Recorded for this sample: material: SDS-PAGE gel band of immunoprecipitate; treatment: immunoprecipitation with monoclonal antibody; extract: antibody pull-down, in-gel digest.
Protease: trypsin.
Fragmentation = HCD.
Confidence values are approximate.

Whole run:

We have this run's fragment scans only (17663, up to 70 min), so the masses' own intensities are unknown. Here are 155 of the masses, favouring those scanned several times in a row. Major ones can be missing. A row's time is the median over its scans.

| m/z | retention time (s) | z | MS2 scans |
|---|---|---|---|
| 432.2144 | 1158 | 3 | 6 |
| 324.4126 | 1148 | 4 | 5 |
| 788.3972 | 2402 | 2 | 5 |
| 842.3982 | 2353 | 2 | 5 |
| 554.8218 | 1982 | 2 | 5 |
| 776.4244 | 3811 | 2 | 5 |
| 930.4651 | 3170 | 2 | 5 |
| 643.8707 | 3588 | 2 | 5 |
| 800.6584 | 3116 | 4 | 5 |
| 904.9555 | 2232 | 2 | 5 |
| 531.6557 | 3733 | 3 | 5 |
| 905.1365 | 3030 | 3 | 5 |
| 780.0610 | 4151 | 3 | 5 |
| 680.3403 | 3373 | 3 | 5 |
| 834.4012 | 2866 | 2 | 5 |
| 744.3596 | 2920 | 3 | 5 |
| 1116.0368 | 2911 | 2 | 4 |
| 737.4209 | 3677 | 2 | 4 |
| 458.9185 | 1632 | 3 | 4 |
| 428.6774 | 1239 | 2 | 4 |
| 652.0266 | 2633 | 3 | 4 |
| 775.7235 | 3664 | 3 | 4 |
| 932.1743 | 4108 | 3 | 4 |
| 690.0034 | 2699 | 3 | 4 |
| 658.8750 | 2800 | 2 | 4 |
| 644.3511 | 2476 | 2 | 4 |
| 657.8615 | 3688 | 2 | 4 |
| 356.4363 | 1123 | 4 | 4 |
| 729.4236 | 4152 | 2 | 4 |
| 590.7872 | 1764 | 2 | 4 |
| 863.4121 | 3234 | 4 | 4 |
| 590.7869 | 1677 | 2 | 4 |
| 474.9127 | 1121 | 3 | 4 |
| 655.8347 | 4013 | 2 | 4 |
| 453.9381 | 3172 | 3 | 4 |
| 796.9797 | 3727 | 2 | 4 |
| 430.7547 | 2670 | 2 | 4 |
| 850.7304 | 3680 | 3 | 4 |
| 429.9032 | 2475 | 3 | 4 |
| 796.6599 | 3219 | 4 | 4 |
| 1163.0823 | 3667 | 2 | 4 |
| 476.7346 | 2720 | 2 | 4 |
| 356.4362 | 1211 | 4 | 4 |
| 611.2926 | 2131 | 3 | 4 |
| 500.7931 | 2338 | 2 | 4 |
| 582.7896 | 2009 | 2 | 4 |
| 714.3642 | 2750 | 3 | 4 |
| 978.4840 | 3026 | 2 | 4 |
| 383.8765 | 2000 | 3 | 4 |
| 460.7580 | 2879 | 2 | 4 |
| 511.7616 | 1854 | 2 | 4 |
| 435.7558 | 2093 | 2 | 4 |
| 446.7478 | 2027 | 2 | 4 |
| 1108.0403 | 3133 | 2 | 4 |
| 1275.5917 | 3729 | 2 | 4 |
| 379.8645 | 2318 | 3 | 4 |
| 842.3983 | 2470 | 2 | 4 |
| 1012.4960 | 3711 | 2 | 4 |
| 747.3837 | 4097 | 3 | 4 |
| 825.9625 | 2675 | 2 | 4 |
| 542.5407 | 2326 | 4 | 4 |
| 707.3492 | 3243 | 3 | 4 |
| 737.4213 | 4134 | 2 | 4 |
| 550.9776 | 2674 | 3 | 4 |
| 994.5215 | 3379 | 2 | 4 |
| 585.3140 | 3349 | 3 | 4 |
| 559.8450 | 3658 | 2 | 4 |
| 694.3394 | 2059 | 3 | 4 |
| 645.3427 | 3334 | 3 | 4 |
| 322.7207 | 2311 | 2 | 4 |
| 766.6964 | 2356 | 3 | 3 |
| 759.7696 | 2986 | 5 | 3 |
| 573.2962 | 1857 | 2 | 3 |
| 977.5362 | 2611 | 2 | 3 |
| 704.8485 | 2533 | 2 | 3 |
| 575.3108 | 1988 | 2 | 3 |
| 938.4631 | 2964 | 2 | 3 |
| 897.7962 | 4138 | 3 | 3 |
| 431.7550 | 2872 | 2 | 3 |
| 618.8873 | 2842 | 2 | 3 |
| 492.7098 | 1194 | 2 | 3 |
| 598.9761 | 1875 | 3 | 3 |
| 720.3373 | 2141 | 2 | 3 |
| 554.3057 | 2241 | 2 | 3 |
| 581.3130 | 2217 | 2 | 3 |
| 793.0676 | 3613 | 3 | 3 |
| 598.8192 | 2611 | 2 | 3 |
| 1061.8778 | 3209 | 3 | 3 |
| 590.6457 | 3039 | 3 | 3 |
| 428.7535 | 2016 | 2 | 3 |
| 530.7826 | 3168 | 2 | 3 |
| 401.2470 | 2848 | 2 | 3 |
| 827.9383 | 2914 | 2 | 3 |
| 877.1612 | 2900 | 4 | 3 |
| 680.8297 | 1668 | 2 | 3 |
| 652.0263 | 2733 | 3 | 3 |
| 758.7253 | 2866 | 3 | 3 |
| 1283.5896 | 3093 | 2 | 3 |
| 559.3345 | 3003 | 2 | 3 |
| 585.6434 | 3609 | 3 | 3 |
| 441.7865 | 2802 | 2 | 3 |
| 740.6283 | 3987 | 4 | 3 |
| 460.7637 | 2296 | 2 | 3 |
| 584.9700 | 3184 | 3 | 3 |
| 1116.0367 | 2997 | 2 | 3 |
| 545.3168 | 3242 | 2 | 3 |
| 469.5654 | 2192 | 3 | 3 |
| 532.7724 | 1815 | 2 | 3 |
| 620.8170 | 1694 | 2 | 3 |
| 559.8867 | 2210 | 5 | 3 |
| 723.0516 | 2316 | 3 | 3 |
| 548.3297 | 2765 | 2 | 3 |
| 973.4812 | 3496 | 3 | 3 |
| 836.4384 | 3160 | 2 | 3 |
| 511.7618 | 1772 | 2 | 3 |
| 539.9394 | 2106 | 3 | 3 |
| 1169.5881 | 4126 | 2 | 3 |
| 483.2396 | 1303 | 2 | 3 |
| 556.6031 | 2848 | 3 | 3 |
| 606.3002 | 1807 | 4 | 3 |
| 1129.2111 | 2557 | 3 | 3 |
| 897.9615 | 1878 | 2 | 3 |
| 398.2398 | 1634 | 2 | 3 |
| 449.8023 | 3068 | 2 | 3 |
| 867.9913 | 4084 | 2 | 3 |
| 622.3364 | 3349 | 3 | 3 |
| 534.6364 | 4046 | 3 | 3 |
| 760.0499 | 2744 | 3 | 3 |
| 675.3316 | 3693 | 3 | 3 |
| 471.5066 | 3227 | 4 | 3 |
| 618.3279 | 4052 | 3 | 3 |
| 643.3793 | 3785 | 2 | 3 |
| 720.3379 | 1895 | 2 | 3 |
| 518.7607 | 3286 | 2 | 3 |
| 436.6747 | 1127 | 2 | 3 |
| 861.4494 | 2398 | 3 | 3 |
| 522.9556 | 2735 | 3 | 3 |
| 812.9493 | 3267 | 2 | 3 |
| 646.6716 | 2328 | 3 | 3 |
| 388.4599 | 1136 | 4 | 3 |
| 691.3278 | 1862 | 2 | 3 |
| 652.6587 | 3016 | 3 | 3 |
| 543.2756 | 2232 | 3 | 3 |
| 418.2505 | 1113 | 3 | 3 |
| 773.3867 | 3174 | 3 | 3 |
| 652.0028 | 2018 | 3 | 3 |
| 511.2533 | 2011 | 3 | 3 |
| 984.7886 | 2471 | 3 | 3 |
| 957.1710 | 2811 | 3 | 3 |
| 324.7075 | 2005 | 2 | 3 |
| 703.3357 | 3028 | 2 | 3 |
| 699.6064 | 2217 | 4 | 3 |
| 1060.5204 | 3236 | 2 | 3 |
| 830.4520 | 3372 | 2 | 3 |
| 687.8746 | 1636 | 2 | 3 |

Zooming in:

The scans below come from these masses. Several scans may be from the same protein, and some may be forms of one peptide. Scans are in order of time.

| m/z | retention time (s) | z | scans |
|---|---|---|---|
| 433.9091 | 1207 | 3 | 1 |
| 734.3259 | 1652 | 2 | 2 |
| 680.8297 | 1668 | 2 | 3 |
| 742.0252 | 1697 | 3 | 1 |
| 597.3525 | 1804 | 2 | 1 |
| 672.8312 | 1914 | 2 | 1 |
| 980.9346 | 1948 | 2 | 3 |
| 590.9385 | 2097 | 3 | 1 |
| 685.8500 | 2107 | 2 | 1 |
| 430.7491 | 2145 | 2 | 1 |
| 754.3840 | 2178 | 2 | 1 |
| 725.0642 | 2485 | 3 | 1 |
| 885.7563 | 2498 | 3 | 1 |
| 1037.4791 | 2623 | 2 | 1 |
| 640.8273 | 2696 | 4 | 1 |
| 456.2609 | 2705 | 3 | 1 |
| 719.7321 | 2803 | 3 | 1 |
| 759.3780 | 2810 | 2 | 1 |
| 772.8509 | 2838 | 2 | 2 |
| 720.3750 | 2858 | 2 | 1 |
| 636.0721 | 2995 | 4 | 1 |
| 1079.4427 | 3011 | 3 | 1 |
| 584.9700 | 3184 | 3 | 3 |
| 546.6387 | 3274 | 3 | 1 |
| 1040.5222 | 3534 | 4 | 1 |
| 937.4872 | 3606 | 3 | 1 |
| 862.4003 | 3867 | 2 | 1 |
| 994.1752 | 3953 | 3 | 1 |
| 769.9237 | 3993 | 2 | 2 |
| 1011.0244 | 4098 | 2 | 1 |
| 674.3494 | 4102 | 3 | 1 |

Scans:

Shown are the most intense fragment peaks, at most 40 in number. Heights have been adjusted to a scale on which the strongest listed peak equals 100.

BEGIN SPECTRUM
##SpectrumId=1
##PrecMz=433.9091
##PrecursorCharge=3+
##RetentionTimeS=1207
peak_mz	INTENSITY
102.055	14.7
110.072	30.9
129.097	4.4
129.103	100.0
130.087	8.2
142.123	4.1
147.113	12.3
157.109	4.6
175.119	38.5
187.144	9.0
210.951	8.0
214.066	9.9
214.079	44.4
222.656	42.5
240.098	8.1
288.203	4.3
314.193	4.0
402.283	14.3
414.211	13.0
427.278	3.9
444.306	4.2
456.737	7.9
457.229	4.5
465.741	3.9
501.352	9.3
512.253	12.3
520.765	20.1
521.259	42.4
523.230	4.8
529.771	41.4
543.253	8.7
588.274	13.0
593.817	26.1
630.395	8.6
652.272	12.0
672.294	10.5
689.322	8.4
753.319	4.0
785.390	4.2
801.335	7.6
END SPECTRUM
Marked peaks: y1 = 175.119 | y3 = 444.306 | y3++ = 222.656 | b3 = 414.211 | b4 = 543.253 | b5 = 672.294 | y1-H2O = 157.109 | y2-NH3 = 314.193 | y3-NH3 = 427.278 | imm E = 102.055
Top hit: QREQ[Deamidated]EIALRR
Match confidence: high
Protein: GRB10-interacting GYF protein 2 (GIGYF2, Q6Y7W6, Homo sapiens)

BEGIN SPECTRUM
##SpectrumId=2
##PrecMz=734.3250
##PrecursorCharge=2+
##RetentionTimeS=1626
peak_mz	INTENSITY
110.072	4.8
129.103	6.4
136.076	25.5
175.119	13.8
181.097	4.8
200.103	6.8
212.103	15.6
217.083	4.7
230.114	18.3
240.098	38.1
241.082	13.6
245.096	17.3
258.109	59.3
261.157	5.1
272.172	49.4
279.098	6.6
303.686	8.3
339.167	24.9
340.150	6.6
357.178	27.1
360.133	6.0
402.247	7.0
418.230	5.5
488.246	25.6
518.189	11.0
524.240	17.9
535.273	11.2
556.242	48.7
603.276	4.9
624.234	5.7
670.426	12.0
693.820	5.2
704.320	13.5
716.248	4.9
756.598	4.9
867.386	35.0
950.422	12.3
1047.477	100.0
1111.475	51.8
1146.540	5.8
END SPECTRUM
Marked peaks: y1 = 175.119 | y2 = 272.172 | y4 = 488.246 | y5 = 603.276 | y6 = 704.320 | y7 = 867.386 | y9 = 1111.475 | y9++ = 556.242 | b2 = 258.109 | b3 = 357.178 | y8-CH4SO = 950.422 | y9-CH4SO = 1047.477 | y9-CH4SO++ = 524.240 | y10-CH4SO = 1146.540 | b2-H2O = 240.098 | b2-NH3 = 241.082 | b3-H2O = 339.167 | b3-NH3 = 340.150 | a2 = 230.114 | int TD = 217.083 | int PM[Oxidation] = 245.096 | int PM[Oxidation]YTD = 624.234 | imm Y = 136.076
Top hit: QEVPM[Oxidation]YTDSEPR
Match confidence: very high
Protein: Constitutive coactivator of peroxisome proliferator-activated receptor gamma (FAM120B, Q96EK7, Homo sapiens)

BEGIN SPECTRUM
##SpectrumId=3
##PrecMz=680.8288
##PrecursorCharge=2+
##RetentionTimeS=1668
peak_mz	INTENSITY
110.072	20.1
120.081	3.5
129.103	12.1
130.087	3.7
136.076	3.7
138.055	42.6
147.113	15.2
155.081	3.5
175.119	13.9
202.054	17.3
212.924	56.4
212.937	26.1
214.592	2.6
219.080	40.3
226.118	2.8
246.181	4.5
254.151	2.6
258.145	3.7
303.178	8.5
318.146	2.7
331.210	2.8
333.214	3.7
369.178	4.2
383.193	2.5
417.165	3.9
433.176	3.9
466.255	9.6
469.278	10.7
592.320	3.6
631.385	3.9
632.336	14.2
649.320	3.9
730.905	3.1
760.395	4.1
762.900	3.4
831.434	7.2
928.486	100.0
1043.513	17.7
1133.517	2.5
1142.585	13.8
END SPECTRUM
Marked peaks: y1 = 175.119 | y2 = 303.178 | y5 = 632.336 | y6 = 760.395 | y7 = 831.434 | y8 = 928.486 | y9 = 1043.513 | y10 = 1142.585 | b2 = 219.080 | b3 = 318.146 | b4 = 433.176 | b2-CH4SO = 155.081 | b3-CH4SO = 254.151 | b4-CH4SO = 369.178 | int VDPA = 383.193
Top hit: AM[Oxidation]VDPAQTVEQR
Match confidence: very high
Protein: Carnitine O-palmitoyltransferase 1, liver isoform (CPT1A, P50416, Homo sapiens)

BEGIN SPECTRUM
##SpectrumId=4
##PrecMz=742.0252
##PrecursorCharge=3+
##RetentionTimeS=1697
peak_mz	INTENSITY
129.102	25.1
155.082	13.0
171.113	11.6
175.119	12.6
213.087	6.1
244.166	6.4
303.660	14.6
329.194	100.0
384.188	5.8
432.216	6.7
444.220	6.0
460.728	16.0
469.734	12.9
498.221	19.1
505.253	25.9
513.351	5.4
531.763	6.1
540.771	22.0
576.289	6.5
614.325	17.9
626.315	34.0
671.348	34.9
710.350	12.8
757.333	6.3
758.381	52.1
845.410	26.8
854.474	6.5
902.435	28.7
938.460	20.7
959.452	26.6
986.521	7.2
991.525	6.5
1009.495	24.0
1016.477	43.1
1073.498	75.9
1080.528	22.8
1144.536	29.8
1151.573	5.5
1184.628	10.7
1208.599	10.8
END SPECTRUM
Marked peaks: y1 = 175.119 | y3 = 329.194 | y4 = 444.220 | y6 = 614.325 | y7 = 671.348 | y8 = 758.381 | y9 = 845.410 | y10 = 902.435 | y11 = 959.452 | y12 = 1016.477 | y13 = 1073.498 | y14 = 1144.536 | b6 = 626.315 | b10 = 938.460 | b10++ = 469.734 | b11 = 1009.495 | b11++ = 505.253 | b12 = 1080.528 | b12++ = 540.771 | b13 = 1151.573 | b13++ = 576.289 | b14 = 1208.599 | b9-H2O++ = 432.216 | b10-H2O++ = 460.728 | b12-H2O++ = 531.763 | int PG = 155.082 | int LG = 171.113 | int PD = 213.087 | int PGTGA = 384.188 | int PDLGD = 498.221
Top hit: KPDLGDPGTGAAAGGGGSSGGLDGPR
Match confidence: very high
Protein: PAN2-PAN3 deadenylation complex subunit PAN3 (PAN3, Q58A45, Homo sapiens)

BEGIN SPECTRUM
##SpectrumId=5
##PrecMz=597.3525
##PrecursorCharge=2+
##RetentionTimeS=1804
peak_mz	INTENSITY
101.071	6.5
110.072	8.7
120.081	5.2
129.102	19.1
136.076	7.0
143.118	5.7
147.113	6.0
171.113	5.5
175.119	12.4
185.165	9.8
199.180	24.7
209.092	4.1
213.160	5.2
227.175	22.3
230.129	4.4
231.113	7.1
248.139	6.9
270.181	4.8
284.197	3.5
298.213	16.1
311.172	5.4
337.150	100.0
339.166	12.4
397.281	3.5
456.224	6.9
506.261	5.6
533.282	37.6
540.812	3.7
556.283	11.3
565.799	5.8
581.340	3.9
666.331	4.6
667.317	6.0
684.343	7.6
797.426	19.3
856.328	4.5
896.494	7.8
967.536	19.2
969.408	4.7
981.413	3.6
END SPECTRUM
Marked peaks: y1 = 147.113 | y5 = 556.283 | y6 = 684.343 | y7 = 797.426 | y8 = 896.494 | y9 = 967.536 | y10++ = 540.812 | b2 = 227.175 | b3 = 298.213 | b4 = 397.281 | y1-H2O = 129.102 | y6-H2O = 666.331 | y6-NH3 = 667.317 | a2 = 199.180 | int LAV = 284.197 | imm Q = 101.071 | imm H = 110.072
Top hit: ILAVIQGSHQK
Match confidence: very high
Protein: Pseudouridylate synthase TRUB2, mitochondrial (TRUB2, O95900, Homo sapiens)

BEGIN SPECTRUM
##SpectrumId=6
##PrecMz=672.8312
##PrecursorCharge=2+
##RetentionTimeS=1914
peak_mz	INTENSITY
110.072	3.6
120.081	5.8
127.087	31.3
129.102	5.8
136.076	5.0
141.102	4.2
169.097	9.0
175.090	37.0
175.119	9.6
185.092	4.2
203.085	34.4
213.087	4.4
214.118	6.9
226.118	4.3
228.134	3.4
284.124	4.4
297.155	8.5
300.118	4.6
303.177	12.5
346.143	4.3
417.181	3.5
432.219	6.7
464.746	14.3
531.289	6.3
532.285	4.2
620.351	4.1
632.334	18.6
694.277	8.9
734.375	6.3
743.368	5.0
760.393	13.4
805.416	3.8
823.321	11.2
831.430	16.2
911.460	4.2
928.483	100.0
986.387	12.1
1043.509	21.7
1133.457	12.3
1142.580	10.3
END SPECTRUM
Compared with scan 3, the neutral mass is about 16.00 Da lighter. Recurring here: scan 3's y1, y2, y5, y6, y7, y8, y9 and y10. Moved by the same mass: scan 3's b2 to 203.085, b4 to 417.181.
Marked peaks: y1 = 175.119 | y2 = 303.177 | y3 = 432.219 | y4 = 531.289 | y5 = 632.334 | y6 = 760.393 | y7 = 831.430 | y8 = 928.483 | y8++ = 464.746 | y9 = 1043.509 | y10 = 1142.580 | b2 = 203.085 | b4 = 417.181 | y6-NH3 = 743.368 | y8-NH3 = 911.460 | a2 = 175.090 | int PA-CO = 141.102 | int PA = 169.097 | int DP-CO = 185.092 | int DP = 213.087 | int DPA = 284.124 | int PAQ = 297.155 | int MVD = 346.143
Top hit: AMVDPAQTVEQR
Match confidence: very high
Protein: Carnitine O-palmitoyltransferase 1, liver isoform (CPT1A, P50416, Homo sapiens)

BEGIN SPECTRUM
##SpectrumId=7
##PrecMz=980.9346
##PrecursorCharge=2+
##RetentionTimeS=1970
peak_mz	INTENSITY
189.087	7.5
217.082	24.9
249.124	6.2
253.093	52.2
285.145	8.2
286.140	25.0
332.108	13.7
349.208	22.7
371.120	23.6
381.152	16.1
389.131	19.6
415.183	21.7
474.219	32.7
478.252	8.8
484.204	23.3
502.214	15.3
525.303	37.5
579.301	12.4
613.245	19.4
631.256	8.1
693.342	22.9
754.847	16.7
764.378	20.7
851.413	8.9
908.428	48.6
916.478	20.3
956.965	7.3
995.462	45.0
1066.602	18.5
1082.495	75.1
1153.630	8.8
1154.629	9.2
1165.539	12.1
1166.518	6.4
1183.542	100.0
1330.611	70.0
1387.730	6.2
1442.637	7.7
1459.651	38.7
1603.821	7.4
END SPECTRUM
Marked peaks: no ion series assigned
Top hit: none found

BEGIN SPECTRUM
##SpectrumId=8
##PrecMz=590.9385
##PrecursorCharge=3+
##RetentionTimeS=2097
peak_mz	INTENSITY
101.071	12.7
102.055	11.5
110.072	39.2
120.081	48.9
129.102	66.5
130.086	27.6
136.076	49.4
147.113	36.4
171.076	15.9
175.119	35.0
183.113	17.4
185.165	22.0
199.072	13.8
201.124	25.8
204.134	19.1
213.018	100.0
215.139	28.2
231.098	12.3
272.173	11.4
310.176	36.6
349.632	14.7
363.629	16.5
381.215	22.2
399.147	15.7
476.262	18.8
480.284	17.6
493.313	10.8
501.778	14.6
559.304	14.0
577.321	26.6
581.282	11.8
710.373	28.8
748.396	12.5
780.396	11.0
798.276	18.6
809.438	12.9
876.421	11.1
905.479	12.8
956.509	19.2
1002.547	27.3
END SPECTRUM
Marked peaks: y1 = 147.113 | y2 = 310.176 | y3 = 381.215 | y4 = 480.284 | y6 = 710.373 | y7 = 809.438 | y8 = 956.509 | y1-H2O = 129.102 | y1-NH3 = 130.086 | b2-NH3 = 199.072 | b6-H2O++ = 363.629 | b7-NH3 = 798.276 | b7-H2O++ = 399.147 | a1 = 101.071 | int VT-H2O = 183.113 | int VT = 201.124 | int TE = 231.098 | imm E = 102.055 | imm H = 110.072 | imm F = 120.081 | imm Y = 136.076
Top hit: QSEDM[Oxidation]HAFVTEVAYK
Match confidence: very high
Protein: Dihydroxyacetone phosphate acyltransferase (GNPAT, O15228, Homo sapiens)

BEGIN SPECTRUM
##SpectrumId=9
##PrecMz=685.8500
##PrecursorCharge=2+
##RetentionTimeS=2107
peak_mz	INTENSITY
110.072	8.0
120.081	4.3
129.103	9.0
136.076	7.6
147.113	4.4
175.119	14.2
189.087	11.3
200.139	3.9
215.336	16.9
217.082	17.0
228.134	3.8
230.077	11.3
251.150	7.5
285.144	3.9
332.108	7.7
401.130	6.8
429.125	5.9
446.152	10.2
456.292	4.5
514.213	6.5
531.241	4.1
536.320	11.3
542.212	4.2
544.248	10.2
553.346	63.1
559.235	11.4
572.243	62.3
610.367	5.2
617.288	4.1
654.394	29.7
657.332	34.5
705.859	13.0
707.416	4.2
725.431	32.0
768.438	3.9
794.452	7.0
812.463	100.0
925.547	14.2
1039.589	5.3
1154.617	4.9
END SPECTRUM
Marked peaks: y1 = 175.119 | y4 = 456.292 | y5 = 553.346 | y6 = 654.394 | y7 = 725.431 | y8 = 812.463 | y9 = 925.547 | y10 = 1039.589 | y11 = 1154.617 | b2 = 217.082 | b3 = 332.108 | b4 = 446.152 | b5 = 559.235 | y5-NH3 = 536.320 | y7-H2O = 707.416 | y8-H2O = 794.452 | b4-NH3 = 429.125 | b5-NH3 = 542.212 | a2 = 189.087 | a5 = 531.241 | int NL-CO = 200.139 | int NL = 228.134 | int DN = 230.077
Top hit: SEDNLSATPPALR
Match confidence: very high
Protein: GTPase IMAP family member 5 (GIMAP5, Q96F15, Homo sapiens)

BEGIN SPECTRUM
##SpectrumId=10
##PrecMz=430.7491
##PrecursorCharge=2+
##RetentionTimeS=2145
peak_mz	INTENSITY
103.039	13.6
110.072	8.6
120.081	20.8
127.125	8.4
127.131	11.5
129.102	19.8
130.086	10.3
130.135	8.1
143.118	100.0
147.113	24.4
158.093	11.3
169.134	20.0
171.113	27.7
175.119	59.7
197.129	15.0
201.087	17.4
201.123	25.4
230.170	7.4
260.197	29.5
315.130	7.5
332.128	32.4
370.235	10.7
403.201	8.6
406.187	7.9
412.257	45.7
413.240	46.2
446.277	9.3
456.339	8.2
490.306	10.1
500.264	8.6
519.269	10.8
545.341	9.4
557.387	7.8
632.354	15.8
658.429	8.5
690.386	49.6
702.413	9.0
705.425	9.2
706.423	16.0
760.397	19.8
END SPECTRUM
Marked peaks: y1 = 147.113 | y2 = 260.197 | y4 = 490.306 | y6 = 690.386 | b2 = 171.113 | y1-H2O = 129.102 | y1-NH3 = 130.086 | a2 = 143.118 | int AEM = 332.128
Top hit: AVAEMVLK
Match confidence: very high
Protein: FAD-dependent oxidoreductase domain-containing protein 1 (FOXRED1, Q96CU9, Homo sapiens)

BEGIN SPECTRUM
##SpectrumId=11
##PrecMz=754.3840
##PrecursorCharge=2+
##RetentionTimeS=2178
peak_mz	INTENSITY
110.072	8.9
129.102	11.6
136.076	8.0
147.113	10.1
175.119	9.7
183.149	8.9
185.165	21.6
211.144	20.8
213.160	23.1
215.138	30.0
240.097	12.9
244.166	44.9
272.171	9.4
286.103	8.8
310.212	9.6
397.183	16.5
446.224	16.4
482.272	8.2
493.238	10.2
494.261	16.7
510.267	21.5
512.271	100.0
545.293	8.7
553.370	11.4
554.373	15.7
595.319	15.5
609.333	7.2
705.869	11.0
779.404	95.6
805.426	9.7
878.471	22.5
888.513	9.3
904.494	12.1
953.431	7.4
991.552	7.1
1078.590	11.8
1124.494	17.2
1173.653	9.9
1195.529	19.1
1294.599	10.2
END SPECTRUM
Marked peaks: y1 = 175.119 | y5 = 595.319 | y8 = 953.431 | y10 = 1124.494 | y11 = 1195.529 | y12 = 1294.599 | b2 = 213.160 | b8-H2O = 779.404 | a2 = 185.165
Top hit: IVVAGNNEDVSFSR picked at isotope +1
Match confidence: high

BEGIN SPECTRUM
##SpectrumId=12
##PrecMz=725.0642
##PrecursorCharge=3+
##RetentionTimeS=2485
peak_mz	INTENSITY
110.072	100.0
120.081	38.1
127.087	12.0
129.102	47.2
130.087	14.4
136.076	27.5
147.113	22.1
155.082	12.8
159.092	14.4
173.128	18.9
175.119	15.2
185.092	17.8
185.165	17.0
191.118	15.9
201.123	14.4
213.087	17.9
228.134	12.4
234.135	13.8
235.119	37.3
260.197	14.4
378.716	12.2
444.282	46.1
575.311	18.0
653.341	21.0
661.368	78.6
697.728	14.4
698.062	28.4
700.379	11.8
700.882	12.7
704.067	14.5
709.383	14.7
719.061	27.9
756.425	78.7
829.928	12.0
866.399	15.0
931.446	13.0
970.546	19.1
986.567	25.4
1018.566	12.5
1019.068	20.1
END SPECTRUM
Marked peaks: y1 = 147.113 | y2 = 260.197 | y4 = 444.282 | y8 = 756.425 | y8++ = 378.716 | y19++ = 1018.566 | b2 = 235.119 | b12++ = 709.383 | y1-H2O = 129.102 | y1-NH3 = 130.087 | y19-CH4SO++ = 986.567 | parent-H2O+++ = 719.061 | int PG-CO = 127.087 | int PG = 155.082 | int SL-CO = 173.128 | int PS = 185.092 | int SL = 201.123 | int PD = 213.087 | imm H = 110.072 | y19++ isotope = 1019.068
Top hit: HPDLVRPLQM[Oxidation]TIPGGTPSLK
Match confidence: high
Protein: Constitutive coactivator of peroxisome proliferator-activated receptor gamma (FAM120B, Q96EK7, Homo sapiens)

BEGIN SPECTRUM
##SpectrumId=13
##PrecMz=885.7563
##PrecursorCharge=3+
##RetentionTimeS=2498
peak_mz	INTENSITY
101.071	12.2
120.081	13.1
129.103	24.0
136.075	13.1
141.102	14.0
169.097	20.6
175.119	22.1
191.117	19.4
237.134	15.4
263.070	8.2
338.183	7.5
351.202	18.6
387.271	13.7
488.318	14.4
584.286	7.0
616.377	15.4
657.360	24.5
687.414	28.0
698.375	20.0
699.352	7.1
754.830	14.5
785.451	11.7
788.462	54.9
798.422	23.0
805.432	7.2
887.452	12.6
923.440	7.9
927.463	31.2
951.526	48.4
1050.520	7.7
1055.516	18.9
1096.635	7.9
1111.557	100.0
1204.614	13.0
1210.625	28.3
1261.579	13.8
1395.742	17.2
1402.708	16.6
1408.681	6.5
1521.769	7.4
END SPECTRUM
Marked peaks: y1 = 175.119 | y3 = 387.271 | y4 = 488.318 | y5 = 616.377 | y6 = 687.414 | y7 = 788.462 | y8 = 951.526 | y9 = 1111.557 | y10 = 1210.625 | b2 = 237.134 | b3 = 338.183 | b5 = 584.286 | b7 = 798.422 | b8 = 927.463 | b9 = 1055.516 | y12-CH4SO = 1408.681 | int DM[Oxidation] = 263.070 | imm Q = 101.071 | imm Y = 136.075
Top hit: VHTVM[Oxidation]TLEQQDM[Oxidation]VC[Carbamidomethyl]YTAQTLVR
Match confidence: very high
Protein: Interleukin enhancer-binding factor 2 (ILF2, Q12905, Homo sapiens)

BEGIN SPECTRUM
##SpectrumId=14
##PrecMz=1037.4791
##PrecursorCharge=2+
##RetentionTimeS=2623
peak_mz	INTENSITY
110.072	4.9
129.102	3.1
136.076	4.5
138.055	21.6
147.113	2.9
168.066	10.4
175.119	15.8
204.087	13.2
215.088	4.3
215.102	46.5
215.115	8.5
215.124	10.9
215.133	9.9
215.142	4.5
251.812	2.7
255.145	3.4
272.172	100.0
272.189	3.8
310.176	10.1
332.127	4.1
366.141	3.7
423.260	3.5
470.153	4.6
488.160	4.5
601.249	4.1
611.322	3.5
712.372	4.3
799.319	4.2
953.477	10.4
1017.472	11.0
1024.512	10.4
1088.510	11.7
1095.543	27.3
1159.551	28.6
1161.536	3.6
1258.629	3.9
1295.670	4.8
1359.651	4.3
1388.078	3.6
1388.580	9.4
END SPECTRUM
Marked peaks: y1 = 147.113 | y2 = 310.176 | y3 = 423.260 | y5 = 611.322 | y6 = 712.372 | y9 = 1017.472 | y10 = 1088.510 | y11 = 1159.551 | y12 = 1258.629 | y13 = 1359.651 | b5 = 488.160 | b6 = 601.249 | y1-H2O = 129.102 | y9-CH4SO = 953.477 | y10-CH4SO = 1024.512 | y11-CH4SO = 1095.543 | y13-CH4SO = 1295.670 | b5-H2O = 470.153 | b8-NH3 = 799.319 | imm Y = 136.076
Top hit: GAEDDLNTVAAGTM[Oxidation]TGMLYK
Match confidence: very high
Protein: Mitochondrial import inner membrane translocase subunit Tim23 (TIMM23, O14925, Homo sapiens) (or a close relative)

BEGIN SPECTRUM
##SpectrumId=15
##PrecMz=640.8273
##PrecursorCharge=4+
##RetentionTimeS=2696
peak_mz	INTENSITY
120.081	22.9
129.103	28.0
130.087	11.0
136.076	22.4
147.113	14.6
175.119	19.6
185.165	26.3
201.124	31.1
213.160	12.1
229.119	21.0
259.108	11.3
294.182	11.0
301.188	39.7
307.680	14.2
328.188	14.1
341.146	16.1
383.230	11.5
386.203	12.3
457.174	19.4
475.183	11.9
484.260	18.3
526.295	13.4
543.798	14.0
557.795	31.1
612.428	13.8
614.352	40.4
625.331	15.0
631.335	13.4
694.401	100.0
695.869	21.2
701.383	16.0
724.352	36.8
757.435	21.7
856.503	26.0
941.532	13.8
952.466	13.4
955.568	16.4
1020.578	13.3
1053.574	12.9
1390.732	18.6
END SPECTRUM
Marked peaks: y1 = 147.113 | y5 = 614.352 | y5++ = 307.680 | y6 = 701.383 | b8++ = 484.260 | b9++ = 557.795 | b11 = 1390.732 | b11++ = 695.869 | y1-H2O = 129.103 | y1-NH3 = 130.087 | y3-H2O = 386.203 | int PEN = 341.146 | imm F = 120.081 | imm Y = 136.076
Top hit: YSNLRPVHFYIPENESPLEQK
Match confidence: high
Protein: Cytochrome c oxidase assembly factor 8 (COA8, Q96IL0, Homo sapiens)

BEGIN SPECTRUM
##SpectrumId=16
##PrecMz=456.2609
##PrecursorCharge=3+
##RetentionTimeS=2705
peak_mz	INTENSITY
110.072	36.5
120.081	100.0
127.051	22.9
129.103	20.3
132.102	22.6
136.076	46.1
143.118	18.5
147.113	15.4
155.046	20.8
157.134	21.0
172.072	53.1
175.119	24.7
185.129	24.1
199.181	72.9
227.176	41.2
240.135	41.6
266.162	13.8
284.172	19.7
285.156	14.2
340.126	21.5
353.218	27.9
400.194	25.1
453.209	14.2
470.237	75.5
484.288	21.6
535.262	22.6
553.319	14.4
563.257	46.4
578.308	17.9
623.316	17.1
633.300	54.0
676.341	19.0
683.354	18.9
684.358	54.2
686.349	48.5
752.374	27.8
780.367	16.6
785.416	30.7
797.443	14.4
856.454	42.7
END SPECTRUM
Marked peaks: y1 = 147.113 | y4 = 484.288 | y6 = 686.349 | y7 = 785.416 | y8 = 856.454 | b2 = 172.072 | b3 = 285.156 | y1-H2O = 129.103 | b2-NH3 = 155.046 | int SDH = 340.126 | int SDHI = 453.209 | imm H = 110.072
Top hit: GNIILAVSDHISK
Match confidence: very high
Protein: Constitutive coactivator of peroxisome proliferator-activated receptor gamma (FAM120B, Q96EK7, Homo sapiens)
Likely co-fragmented peptide: DRQYLLFFHK/3 at m/z 456.25, with y2 = 284.172 | b3 = 400.194 | b4 = 563.257 | y4 = 578.308 | b5 = 676.341

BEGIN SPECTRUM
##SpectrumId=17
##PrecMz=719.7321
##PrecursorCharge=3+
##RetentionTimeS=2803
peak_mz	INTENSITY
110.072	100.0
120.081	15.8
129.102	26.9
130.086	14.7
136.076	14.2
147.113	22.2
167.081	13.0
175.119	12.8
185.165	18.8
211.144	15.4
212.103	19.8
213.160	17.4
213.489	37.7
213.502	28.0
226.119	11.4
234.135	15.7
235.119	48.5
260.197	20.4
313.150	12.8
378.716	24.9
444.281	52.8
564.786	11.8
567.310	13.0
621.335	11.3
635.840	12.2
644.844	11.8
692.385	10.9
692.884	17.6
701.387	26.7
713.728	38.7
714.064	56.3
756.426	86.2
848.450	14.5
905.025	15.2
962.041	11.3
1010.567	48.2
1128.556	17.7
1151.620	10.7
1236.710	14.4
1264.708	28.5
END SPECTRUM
Against scan 12, the neutral mass is about 16.00 Da lighter. The peaks in common include scan 12's b2, y1, y2, y4, y8 and y8++. Shifted by that mass, divided by the ion's charge: scan 12's b12++ to 701.387, y19++ to 1010.567.
Marked peaks: y1 = 147.113 | y2 = 260.197 | y4 = 444.281 | y8 = 756.426 | y8++ = 378.716 | y18++ = 962.041 | y19++ = 1010.567 | b2 = 235.119 | b11++ = 644.844 | b12++ = 701.387 | y1-H2O = 129.102 | y1-NH3 = 130.086 | b11-H2O++ = 635.840 | b12-H2O++ = 692.385 | b16-H2O++ = 848.450 | parent-H2O+++ = 713.728 | parent-NH3+++ = 714.064 | int LV-CO = 185.165 | int PL = 211.144 | int PGG = 212.103 | int LV = 213.160 | int PGGT = 313.150 | imm H = 110.072 | b12-H2O++ isotope = 692.884
Top hit: HPDLVRPLQMTIPGGTPSLK
Match confidence: high
Protein: Constitutive coactivator of peroxisome proliferator-activated receptor gamma (FAM120B, Q96EK7, Homo sapiens)

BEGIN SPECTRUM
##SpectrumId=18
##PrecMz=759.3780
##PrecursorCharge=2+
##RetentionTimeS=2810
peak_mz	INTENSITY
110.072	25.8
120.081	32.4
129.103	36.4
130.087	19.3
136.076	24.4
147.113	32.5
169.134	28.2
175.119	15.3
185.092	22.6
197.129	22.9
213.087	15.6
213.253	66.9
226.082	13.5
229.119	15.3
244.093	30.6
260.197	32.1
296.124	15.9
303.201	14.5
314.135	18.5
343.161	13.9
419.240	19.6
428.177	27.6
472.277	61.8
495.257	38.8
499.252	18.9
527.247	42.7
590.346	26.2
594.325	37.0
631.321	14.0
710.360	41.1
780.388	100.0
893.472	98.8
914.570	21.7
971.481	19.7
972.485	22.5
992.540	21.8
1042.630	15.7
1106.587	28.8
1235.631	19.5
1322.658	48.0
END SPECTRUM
Marked peaks: y1 = 147.113 | y2 = 260.197 | y4 = 472.277 | b2 = 244.093 | b3 = 343.161 | y1-H2O = 129.103 | y1-NH3 = 130.087 | b2-H2O = 226.082
Top hit: QDVETC[Carbamidomethyl]LSIPDIK
Match confidence: high
Protein: ADP-ribosylation factor-related protein 1 (ARFRP1, Q13795, Homo sapiens)

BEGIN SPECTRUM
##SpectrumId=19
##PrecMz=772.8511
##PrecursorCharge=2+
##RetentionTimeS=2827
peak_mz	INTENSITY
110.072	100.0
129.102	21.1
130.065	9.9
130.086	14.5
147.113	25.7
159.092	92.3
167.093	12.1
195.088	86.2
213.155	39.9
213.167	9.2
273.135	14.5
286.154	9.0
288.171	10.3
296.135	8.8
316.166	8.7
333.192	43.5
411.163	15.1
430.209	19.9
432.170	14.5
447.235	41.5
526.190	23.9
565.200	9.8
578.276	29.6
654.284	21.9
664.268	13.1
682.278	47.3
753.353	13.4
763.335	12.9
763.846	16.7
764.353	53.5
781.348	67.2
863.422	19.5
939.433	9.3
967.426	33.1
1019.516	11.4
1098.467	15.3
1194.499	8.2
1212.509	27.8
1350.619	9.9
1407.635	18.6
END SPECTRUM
Marked peaks: y1 = 147.113 | y2 = 333.192 | y3 = 447.235 | y4 = 578.276 | y5 = 764.353 | y6 = 863.422 | y8 = 1019.516 | y11 = 1350.619 | y12 = 1407.635 | b2 = 195.088 | b3 = 296.135 | b4 = 411.163 | b5 = 526.190 | b7 = 682.278 | b8 = 781.348 | b9 = 967.426 | b10 = 1098.467 | b11 = 1212.509 | y1-H2O = 129.102 | y1-NH3 = 130.086 | y2-NH3 = 316.166 | y3-NH3 = 430.209 | b6-H2O = 565.200 | b7-H2O = 664.268 | b8-H2O = 763.335 | b11-H2O = 1194.499 | a2 = 167.093 | a7 = 654.284 | a8 = 753.353 | a9 = 939.433 | parent-H2O++ = 763.846 | int VW = 286.154 | int WMN = 432.170 | imm H = 110.072 | imm W = 159.092
Top hit: HGTDDGVVWMNWK
Match confidence: very high
Protein: Fibrinogen beta chain (FGB, P02675, Homo sapiens)

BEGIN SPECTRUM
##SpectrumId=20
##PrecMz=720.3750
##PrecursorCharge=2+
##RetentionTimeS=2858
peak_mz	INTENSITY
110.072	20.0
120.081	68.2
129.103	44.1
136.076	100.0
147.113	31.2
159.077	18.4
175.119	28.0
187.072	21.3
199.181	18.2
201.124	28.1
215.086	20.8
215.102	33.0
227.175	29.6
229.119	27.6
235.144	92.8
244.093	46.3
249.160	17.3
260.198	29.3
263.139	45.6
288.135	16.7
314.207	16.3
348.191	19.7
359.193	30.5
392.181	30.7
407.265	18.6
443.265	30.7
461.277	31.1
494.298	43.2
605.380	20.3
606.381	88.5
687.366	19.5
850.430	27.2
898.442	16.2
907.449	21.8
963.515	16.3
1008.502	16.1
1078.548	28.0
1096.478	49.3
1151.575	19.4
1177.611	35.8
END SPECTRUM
Marked peaks: y1 = 147.113 | y3 = 359.193 | y6 = 687.366 | y7 = 850.430 | y8 = 963.515 | y9 = 1078.548 | y10 = 1177.611 | b2 = 263.139 | y1-H2O = 129.103 | a2 = 235.144 | int DLY = 392.181 | imm Y = 136.076
Top hit: YVVDLYLNTPDK
Match confidence: very high
Protein: Ankyrin repeat and LEM domain-containing protein 2 (ANKLE2, Q86XL3, Homo sapiens)

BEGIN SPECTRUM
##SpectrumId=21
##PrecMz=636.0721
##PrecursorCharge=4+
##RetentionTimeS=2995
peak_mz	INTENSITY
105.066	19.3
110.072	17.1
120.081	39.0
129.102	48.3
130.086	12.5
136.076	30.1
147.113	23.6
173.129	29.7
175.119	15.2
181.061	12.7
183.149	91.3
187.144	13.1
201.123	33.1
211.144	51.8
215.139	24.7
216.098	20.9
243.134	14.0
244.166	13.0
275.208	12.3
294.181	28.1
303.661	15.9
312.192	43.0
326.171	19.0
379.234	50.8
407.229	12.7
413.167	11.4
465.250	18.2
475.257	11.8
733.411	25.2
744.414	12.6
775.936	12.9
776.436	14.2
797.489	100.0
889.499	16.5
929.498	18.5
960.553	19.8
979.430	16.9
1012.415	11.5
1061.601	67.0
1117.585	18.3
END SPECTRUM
Marked peaks: y1 = 147.113 | y2 = 275.208 | y6 = 733.411 | y8 = 889.499 | y10 = 1117.585 | b2 = 216.098 | b8 = 1012.415 | y1-H2O = 129.102 | y1-NH3 = 130.086 | imm H = 110.072 | imm F = 120.081 | imm Y = 136.076
Top hit: SQYAHYFDLSLVNNGVDETLKK
Match confidence: high
Protein: 55 kDa erythrocyte membrane protein (MPP1, Q00013, Homo sapiens)

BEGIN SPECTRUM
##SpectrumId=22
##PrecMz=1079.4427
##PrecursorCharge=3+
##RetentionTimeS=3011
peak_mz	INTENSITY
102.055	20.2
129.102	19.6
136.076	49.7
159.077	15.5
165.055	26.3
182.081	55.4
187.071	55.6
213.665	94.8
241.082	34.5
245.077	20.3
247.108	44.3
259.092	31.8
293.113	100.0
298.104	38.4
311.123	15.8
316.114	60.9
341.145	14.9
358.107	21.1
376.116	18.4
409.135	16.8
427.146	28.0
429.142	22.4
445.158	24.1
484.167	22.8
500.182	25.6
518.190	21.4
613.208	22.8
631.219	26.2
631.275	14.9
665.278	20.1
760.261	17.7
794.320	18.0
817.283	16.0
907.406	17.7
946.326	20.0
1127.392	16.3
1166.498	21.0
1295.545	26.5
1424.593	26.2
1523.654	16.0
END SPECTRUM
Marked peaks: y1 = 182.081 | y2 = 311.123 | y10 = 1127.392 | b2 = 245.077 | b3 = 376.116 | b5 = 518.190 | b6 = 631.275 | b10 = 1166.498 | b11 = 1295.545 | b12 = 1424.593 | b13 = 1523.654 | y2-H2O = 293.113 | b3-H2O = 358.107 | b4-H2O = 429.142 | b5-H2O = 500.182 | a1 = 102.055 | int EG-CO = 159.077 | int EG = 187.071 | int EE-H2O = 241.082 | int EE = 259.092 | int EGE-H2O = 298.104 | int EGE = 316.114 | int EGEE = 445.158 | imm Y = 136.076
Top hit: EDMAALEKDYEEVGVDSVEGEGEEEGEEY
Match confidence: high
Protein: Tubulin alpha-1A chain (TUBA1A, Q71U36, Homo sapiens) (or a close relative)

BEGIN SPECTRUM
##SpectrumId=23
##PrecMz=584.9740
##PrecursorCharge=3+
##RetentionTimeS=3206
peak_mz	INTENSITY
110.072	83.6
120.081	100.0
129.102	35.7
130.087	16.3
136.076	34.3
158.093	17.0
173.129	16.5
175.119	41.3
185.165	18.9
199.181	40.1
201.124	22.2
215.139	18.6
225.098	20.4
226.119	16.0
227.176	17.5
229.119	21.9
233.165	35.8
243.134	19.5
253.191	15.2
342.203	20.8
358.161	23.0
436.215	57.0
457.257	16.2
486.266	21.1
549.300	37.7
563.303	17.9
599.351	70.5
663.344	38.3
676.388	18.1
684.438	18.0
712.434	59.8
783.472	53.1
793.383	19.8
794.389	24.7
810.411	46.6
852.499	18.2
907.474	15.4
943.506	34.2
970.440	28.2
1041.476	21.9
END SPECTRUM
Marked peaks: y1 = 175.119 | y4 = 436.215 | y5 = 549.300 | y6 = 663.344 | y7 = 810.411 | y8 = 970.440 | y9 = 1041.476 | b4 = 486.266 | b5 = 599.351 | b6 = 712.434 | b7 = 783.472 | b8 = 943.506 | y1-NH3 = 158.093 | y7-NH3 = 793.383 | a6 = 684.438 | int LS-CO = 173.129 | int LL-CO = 199.181 | int LS = 201.124 | int TL = 215.139 | int LL = 227.176 | int LD = 229.119 | imm F = 120.081
Top hit: RLDTLLAC[Carbamidomethyl]FNLSSSR
Match confidence: very high
Protein: Constitutive coactivator of peroxisome proliferator-activated receptor gamma (FAM120B, Q96EK7, Homo sapiens)

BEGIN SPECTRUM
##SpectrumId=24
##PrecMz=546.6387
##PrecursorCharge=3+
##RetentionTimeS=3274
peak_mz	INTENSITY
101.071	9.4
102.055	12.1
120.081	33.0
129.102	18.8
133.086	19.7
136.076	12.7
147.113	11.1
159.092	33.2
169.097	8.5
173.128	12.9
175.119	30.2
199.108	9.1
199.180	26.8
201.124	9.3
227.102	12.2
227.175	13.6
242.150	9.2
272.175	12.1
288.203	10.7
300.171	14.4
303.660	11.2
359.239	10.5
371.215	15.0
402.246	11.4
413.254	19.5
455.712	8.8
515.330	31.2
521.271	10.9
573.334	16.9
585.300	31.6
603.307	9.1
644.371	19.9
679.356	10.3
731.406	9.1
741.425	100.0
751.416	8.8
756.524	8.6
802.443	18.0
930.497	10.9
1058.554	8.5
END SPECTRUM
Marked peaks: y1 = 175.119 | y3 = 402.246 | y4 = 515.330 | y5 = 644.371 | y6 = 741.425 | y6++ = 371.215 | b2 = 227.175 | b3 = 413.254 | b6-NH3 = 751.416 | a2 = 199.180 | int EP-CO = 199.108 | int EP = 227.102 | int IQ = 242.150 | int LW-CO = 272.175 | int LW = 300.171 | imm Q = 101.071 | imm E = 102.055 | imm W = 159.092
Top hit: ILWLNQEPEIQVR
Match confidence: very high
Protein: Constitutive coactivator of peroxisome proliferator-activated receptor gamma (FAM120B, Q96EK7, Homo sapiens)
Likely co-fragmented peptide: NKLNDLEDALQQAKEDLAR/4 at m/z 546.79, with y3 = 359.239 | b5 = 585.300 | y5 = 603.307 | y6 = 731.406 | y7 = 802.443 | y8 = 930.497 | y9 = 1058.554

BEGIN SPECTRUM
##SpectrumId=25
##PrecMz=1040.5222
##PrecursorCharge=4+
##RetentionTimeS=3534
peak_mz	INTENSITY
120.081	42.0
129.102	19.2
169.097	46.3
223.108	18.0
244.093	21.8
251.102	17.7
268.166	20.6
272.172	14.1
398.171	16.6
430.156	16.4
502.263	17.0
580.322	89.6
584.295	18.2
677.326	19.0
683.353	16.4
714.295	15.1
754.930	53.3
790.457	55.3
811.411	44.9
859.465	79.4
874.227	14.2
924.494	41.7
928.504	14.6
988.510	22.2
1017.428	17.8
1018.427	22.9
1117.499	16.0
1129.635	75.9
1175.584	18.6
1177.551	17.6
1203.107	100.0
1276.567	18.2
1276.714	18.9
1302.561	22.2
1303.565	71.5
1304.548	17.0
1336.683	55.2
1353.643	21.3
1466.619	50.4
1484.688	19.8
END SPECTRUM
Marked peaks: y5 = 580.322 | y7 = 790.457 | y10 = 1129.635 | y21++ = 1203.107 | y24++ = 1336.683 | b6 = 683.353 | b7 = 811.411 | b8 = 924.494 | b10++ = 584.295 | b12 = 1353.643 | b12++ = 677.326 | b13 = 1484.688 | int PA = 169.097 | int SY-CO = 223.108 | int DQ = 244.093 | int SY = 251.102 | int PAV = 268.166 | int DQAD = 430.156 | imm F = 120.081
Top hit: HLITM[Oxidation]AQIDQADMPAVPTEVDSYHSLFPLEPLPPPNR picked at isotope +3
Match confidence: high
Protein: PAN2-PAN3 deadenylation complex subunit PAN3 (PAN3, Q58A45, Homo sapiens)

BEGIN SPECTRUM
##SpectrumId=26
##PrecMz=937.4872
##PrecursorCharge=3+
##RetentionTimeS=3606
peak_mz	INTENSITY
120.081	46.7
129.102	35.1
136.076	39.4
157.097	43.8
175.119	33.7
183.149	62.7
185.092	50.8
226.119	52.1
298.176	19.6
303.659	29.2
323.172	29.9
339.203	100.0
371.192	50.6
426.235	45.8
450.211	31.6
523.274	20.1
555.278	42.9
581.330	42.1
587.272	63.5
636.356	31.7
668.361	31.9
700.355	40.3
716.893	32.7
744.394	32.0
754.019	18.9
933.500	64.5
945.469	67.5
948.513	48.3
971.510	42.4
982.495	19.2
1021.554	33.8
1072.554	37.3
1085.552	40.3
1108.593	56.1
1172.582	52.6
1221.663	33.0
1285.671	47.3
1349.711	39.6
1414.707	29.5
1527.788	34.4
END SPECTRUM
Marked peaks: y1 = 175.119 | y3 = 450.211 | y4 = 587.272 | y5 = 700.355 | y8 = 971.510 | y9 = 1085.552 | y10 = 1172.582 | y11 = 1285.671 | y12 = 1414.707 | y13 = 1527.788 | y16++ = 933.500 | b2 = 185.092 | b3 = 298.176 | b4 = 426.235 | b5 = 555.278 | b6 = 668.361 | b8 = 945.469 | y4-CH4SO = 523.274 | y5-CH4SO = 636.356 | y9-CH4SO = 1021.554 | y10-CH4SO = 1108.593 | y11-CH4SO = 1221.663 | a2 = 157.097 | int PLQ = 339.203 | int LQE = 371.192 | int PLQEL = 581.330 | int PLQELY = 744.394 | imm Y = 136.076
Top hit: SPLQELYNPIQLELSNTAVLHQM[Oxidation]R
Match confidence: very high
Protein: Carbohydrate sulfotransferase 11 (CHST11, Q9NPF2, Homo sapiens)

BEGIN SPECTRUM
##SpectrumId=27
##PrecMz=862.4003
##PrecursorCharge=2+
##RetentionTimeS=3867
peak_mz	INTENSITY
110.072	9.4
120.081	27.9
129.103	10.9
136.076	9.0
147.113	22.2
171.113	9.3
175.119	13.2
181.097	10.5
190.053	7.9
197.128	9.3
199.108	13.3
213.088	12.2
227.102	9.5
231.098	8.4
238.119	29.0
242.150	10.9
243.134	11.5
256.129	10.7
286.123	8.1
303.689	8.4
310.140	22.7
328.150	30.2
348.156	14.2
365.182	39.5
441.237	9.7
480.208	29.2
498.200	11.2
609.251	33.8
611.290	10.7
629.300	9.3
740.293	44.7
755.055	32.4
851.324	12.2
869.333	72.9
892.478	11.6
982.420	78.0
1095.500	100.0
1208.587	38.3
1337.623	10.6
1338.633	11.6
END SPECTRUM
Marked peaks: y1 = 147.113 | y2 = 365.182 | y3 = 480.208 | y4 = 609.251 | y5 = 740.293 | y6 = 869.333 | y7 = 982.420 | y8 = 1095.500 | y9 = 1208.587 | y10 = 1337.623 | b3 = 286.123 | b6 = 629.300 | y1-H2O = 129.103 | y2-NH3 = 348.156 | y6-H2O = 851.324 | b5-H2O = 498.200 | b6-H2O = 611.290 | int PT-CO = 171.113 | int PT-H2O = 181.097 | int PT = 199.108 | int TE-H2O = 213.088 | int TE = 231.098 | int GPT-H2O = 238.119 | int EL = 243.134 | int GPT = 256.129 | int PTE-H2O = 310.140 | int PTE = 328.150 | int PTEL = 441.237 | y10 isotope = 1338.633
Top hit: MGPTELLIEMEDW[Dioxidation]K
Match confidence: high
Protein: Fibrinogen beta chain (FGB, P02675, Homo sapiens)

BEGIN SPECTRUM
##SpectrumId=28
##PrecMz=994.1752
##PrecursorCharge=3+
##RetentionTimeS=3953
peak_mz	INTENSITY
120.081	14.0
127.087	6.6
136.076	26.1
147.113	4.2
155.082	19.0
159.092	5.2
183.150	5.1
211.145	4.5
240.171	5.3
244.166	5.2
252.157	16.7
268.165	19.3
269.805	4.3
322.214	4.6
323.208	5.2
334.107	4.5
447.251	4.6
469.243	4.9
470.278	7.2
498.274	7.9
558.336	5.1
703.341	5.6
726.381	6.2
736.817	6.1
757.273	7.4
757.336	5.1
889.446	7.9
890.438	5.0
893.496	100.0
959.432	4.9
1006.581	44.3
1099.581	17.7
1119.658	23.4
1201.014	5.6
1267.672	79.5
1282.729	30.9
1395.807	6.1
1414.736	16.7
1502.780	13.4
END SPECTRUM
Marked peaks: y5 = 558.336 | y8 = 893.496 | y8++ = 447.251 | y9 = 1006.581 | y10 = 1119.658 | y11 = 1282.729 | y12 = 1395.807 | b2 = 155.082 | b3 = 268.165 | b5 = 498.274 | b9-NH3 = 959.432 | a2 = 127.087 | a3 = 240.171 | a5 = 470.278 | int PL-CO = 183.150 | int PL = 211.145 | int AM[Oxidation]D = 334.107 | imm Y = 136.076
Top hit: GPLMVNSNYYAM[Oxidation]DLLYILPTHIQAAR
Match confidence: high
Protein: Carnitine O-palmitoyltransferase 1, liver isoform (CPT1A, P50416, Homo sapiens)

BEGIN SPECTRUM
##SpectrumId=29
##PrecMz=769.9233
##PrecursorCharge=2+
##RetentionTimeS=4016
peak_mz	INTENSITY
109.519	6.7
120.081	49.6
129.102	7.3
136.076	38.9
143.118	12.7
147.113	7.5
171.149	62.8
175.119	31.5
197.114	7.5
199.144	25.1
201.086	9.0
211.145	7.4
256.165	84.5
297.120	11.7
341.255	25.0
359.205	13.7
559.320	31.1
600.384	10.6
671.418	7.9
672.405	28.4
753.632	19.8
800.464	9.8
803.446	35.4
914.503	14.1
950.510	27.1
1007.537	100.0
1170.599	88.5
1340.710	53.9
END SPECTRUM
Marked peaks: y1 = 175.119 | y3 = 359.205 | y5 = 559.320 | y6 = 672.405 | y7 = 803.446 | y8 = 950.510 | y9 = 1007.537 | y10 = 1170.599 | y12 = 1340.710 | b2 = 199.144 | b3 = 256.165 | a2 = 171.149 | imm F = 120.081 | imm Y = 136.076
Top hit: VVGLYGFMLSISPR
Match confidence: very high
Protein: Antigen peptide transporter 2 (TAP2, Q03519, Homo sapiens)

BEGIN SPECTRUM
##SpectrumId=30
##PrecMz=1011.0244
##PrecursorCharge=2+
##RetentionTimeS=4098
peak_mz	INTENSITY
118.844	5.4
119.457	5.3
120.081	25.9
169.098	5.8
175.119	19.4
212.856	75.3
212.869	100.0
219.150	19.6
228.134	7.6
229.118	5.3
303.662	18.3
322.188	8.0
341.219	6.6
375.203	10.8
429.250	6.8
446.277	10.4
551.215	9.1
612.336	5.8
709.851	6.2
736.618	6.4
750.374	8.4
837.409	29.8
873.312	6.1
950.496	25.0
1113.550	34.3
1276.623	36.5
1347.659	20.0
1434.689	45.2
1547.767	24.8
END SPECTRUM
Marked peaks: y1 = 175.119 | y2 = 322.188 | y6 = 750.374 | y7 = 837.409 | y8 = 950.496 | y9 = 1113.550 | y10 = 1276.623 | y11 = 1347.659 | y12 = 1434.689 | y13 = 1547.767 | a2 = 219.150 | int GGL = 228.134 | int GGLL = 341.219 | imm F = 120.081
Top hit: FVGGLLSAYYLSGEEIFR
Match confidence: very high
Protein: Mannosyl-oligosaccharide 1,2-alpha-mannosidase IA (MAN1A1, P33908, Homo sapiens)

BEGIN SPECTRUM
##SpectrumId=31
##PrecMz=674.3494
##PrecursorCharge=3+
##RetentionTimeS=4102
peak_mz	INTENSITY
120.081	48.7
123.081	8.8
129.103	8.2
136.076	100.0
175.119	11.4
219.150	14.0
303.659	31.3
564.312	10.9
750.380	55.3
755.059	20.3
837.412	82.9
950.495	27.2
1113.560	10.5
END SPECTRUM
Same neutral mass as scan 30, in a different charge state and at about the same time. Shared peaks include that scan's y1, y6, y7, y8 and y9.
Marked peaks: y1 = 175.119 | y4 = 564.312 | y6 = 750.380 | y7 = 837.412 | y8 = 950.495 | y9 = 1113.560 | a2 = 219.150 | imm F = 120.081 | imm Y = 136.076
Top hit: FVGGLLSAYYLSGEEIFR
Match confidence: high
Protein: Mannosyl-oligosaccharide 1,2-alpha-mannosidase IA (MAN1A1, P33908, Homo sapiens)

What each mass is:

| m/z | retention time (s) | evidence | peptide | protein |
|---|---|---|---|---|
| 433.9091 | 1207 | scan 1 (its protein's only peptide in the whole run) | QREQ[Deamidated]EIALRR | GIGYF2 (rests on one peptide) |
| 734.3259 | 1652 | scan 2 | QEVPM[Oxidation]YTDSEPR | FAM120B |
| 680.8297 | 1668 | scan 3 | AM[Oxidation]VDPAQTVEQR | CPT1A |
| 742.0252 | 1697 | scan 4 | KPDLGDPGTGAAAGGGGSSGGLDGPR | PAN3 |
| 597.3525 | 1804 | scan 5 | ILAVIQGSHQK | TRUB2 |
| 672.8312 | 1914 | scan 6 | AMVDPAQTVEQR | CPT1A |
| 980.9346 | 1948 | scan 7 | unassigned | - |
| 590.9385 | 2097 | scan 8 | QSEDM[Oxidation]HAFVTEVAYK | GNPAT |
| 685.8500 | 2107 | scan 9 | SEDNLSATPPALR | GIMAP5 |
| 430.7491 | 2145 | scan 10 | AVAEMVLK | FOXRED1 |
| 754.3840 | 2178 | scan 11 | IVVAGNNEDVSFSR picked at isotope +1 | - |
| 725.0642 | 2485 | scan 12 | HPDLVRPLQM[Oxidation]TIPGGTPSLK | FAM120B |
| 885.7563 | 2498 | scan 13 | VHTVM[Oxidation]TLEQQDM[Oxidation]VC[Carbamidomethyl]YTAQTLVR | ILF2 |
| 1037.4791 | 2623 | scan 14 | GAEDDLNTVAAGTM[Oxidation]TGMLYK | TIMM23 (or a close relative) |
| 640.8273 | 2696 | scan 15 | YSNLRPVHFYIPENESPLEQK | COA8 |
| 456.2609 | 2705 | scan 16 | GNIILAVSDHISK | FAM120B |
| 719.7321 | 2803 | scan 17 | HPDLVRPLQMTIPGGTPSLK | FAM120B |
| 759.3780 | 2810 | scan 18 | QDVETC[Carbamidomethyl]LSIPDIK | ARFRP1 |
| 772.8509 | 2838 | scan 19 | HGTDDGVVWMNWK | FGB |
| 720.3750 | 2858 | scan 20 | YVVDLYLNTPDK | ANKLE2 |
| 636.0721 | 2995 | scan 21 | SQYAHYFDLSLVNNGVDETLKK | MPP1 |
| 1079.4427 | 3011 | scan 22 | EDMAALEKDYEEVGVDSVEGEGEEEGEEY | TUBA1A (or a close relative) |
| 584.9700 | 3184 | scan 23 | RLDTLLAC[Carbamidomethyl]FNLSSSR | FAM120B |
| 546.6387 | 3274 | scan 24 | ILWLNQEPEIQVR | FAM120B |
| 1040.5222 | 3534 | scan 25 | HLITM[Oxidation]AQIDQADMPAVPTEVDSYHSLFPLEPLPPPNR picked at isotope +3 | PAN3 |
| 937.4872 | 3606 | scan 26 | SPLQELYNPIQLELSNTAVLHQM[Oxidation]R | CHST11 |
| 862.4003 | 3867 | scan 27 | MGPTELLIEMEDW[Dioxidation]K | FGB |
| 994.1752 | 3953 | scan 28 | GPLMVNSNYYAM[Oxidation]DLLYILPTHIQAAR | CPT1A |
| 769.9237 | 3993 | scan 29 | VVGLYGFMLSISPR | TAP2 |
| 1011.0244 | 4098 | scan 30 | FVGGLLSAYYLSGEEIFR | MAN1A1 |
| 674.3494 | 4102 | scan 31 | FVGGLLSAYYLSGEEIFR | MAN1A1 |

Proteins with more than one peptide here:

- Scans 2, 12, 16, 17, 23 and 24: 5 peptides of Constitutive coactivator of peroxisome proliferator-activated receptor gamma (FAM120B, Q96EK7, Homo sapiens). These scans cover residues 261-273, 423-434 and 660-707 of its 910 residues.
- Scans 3, 6 and 28: 2 peptides of Carnitine O-palmitoyltransferase 1, liver isoform (CPT1A, P50416, Homo sapiens). These scans cover residues 246-271 and 618-629 of its 773 residues.
- Scans 4 and 25: 2 peptides of PAN2-PAN3 deadenylation complex subunit PAN3 (PAN3, Q58A45, Homo sapiens). These scans cover residues 116-141 and 457-493 of its 887 residues.
- Scans 19 and 27: 2 peptides of Fibrinogen beta chain (FGB, P02675, Homo sapiens). These scans cover residues 335-348 and 459-471 of its 491 residues.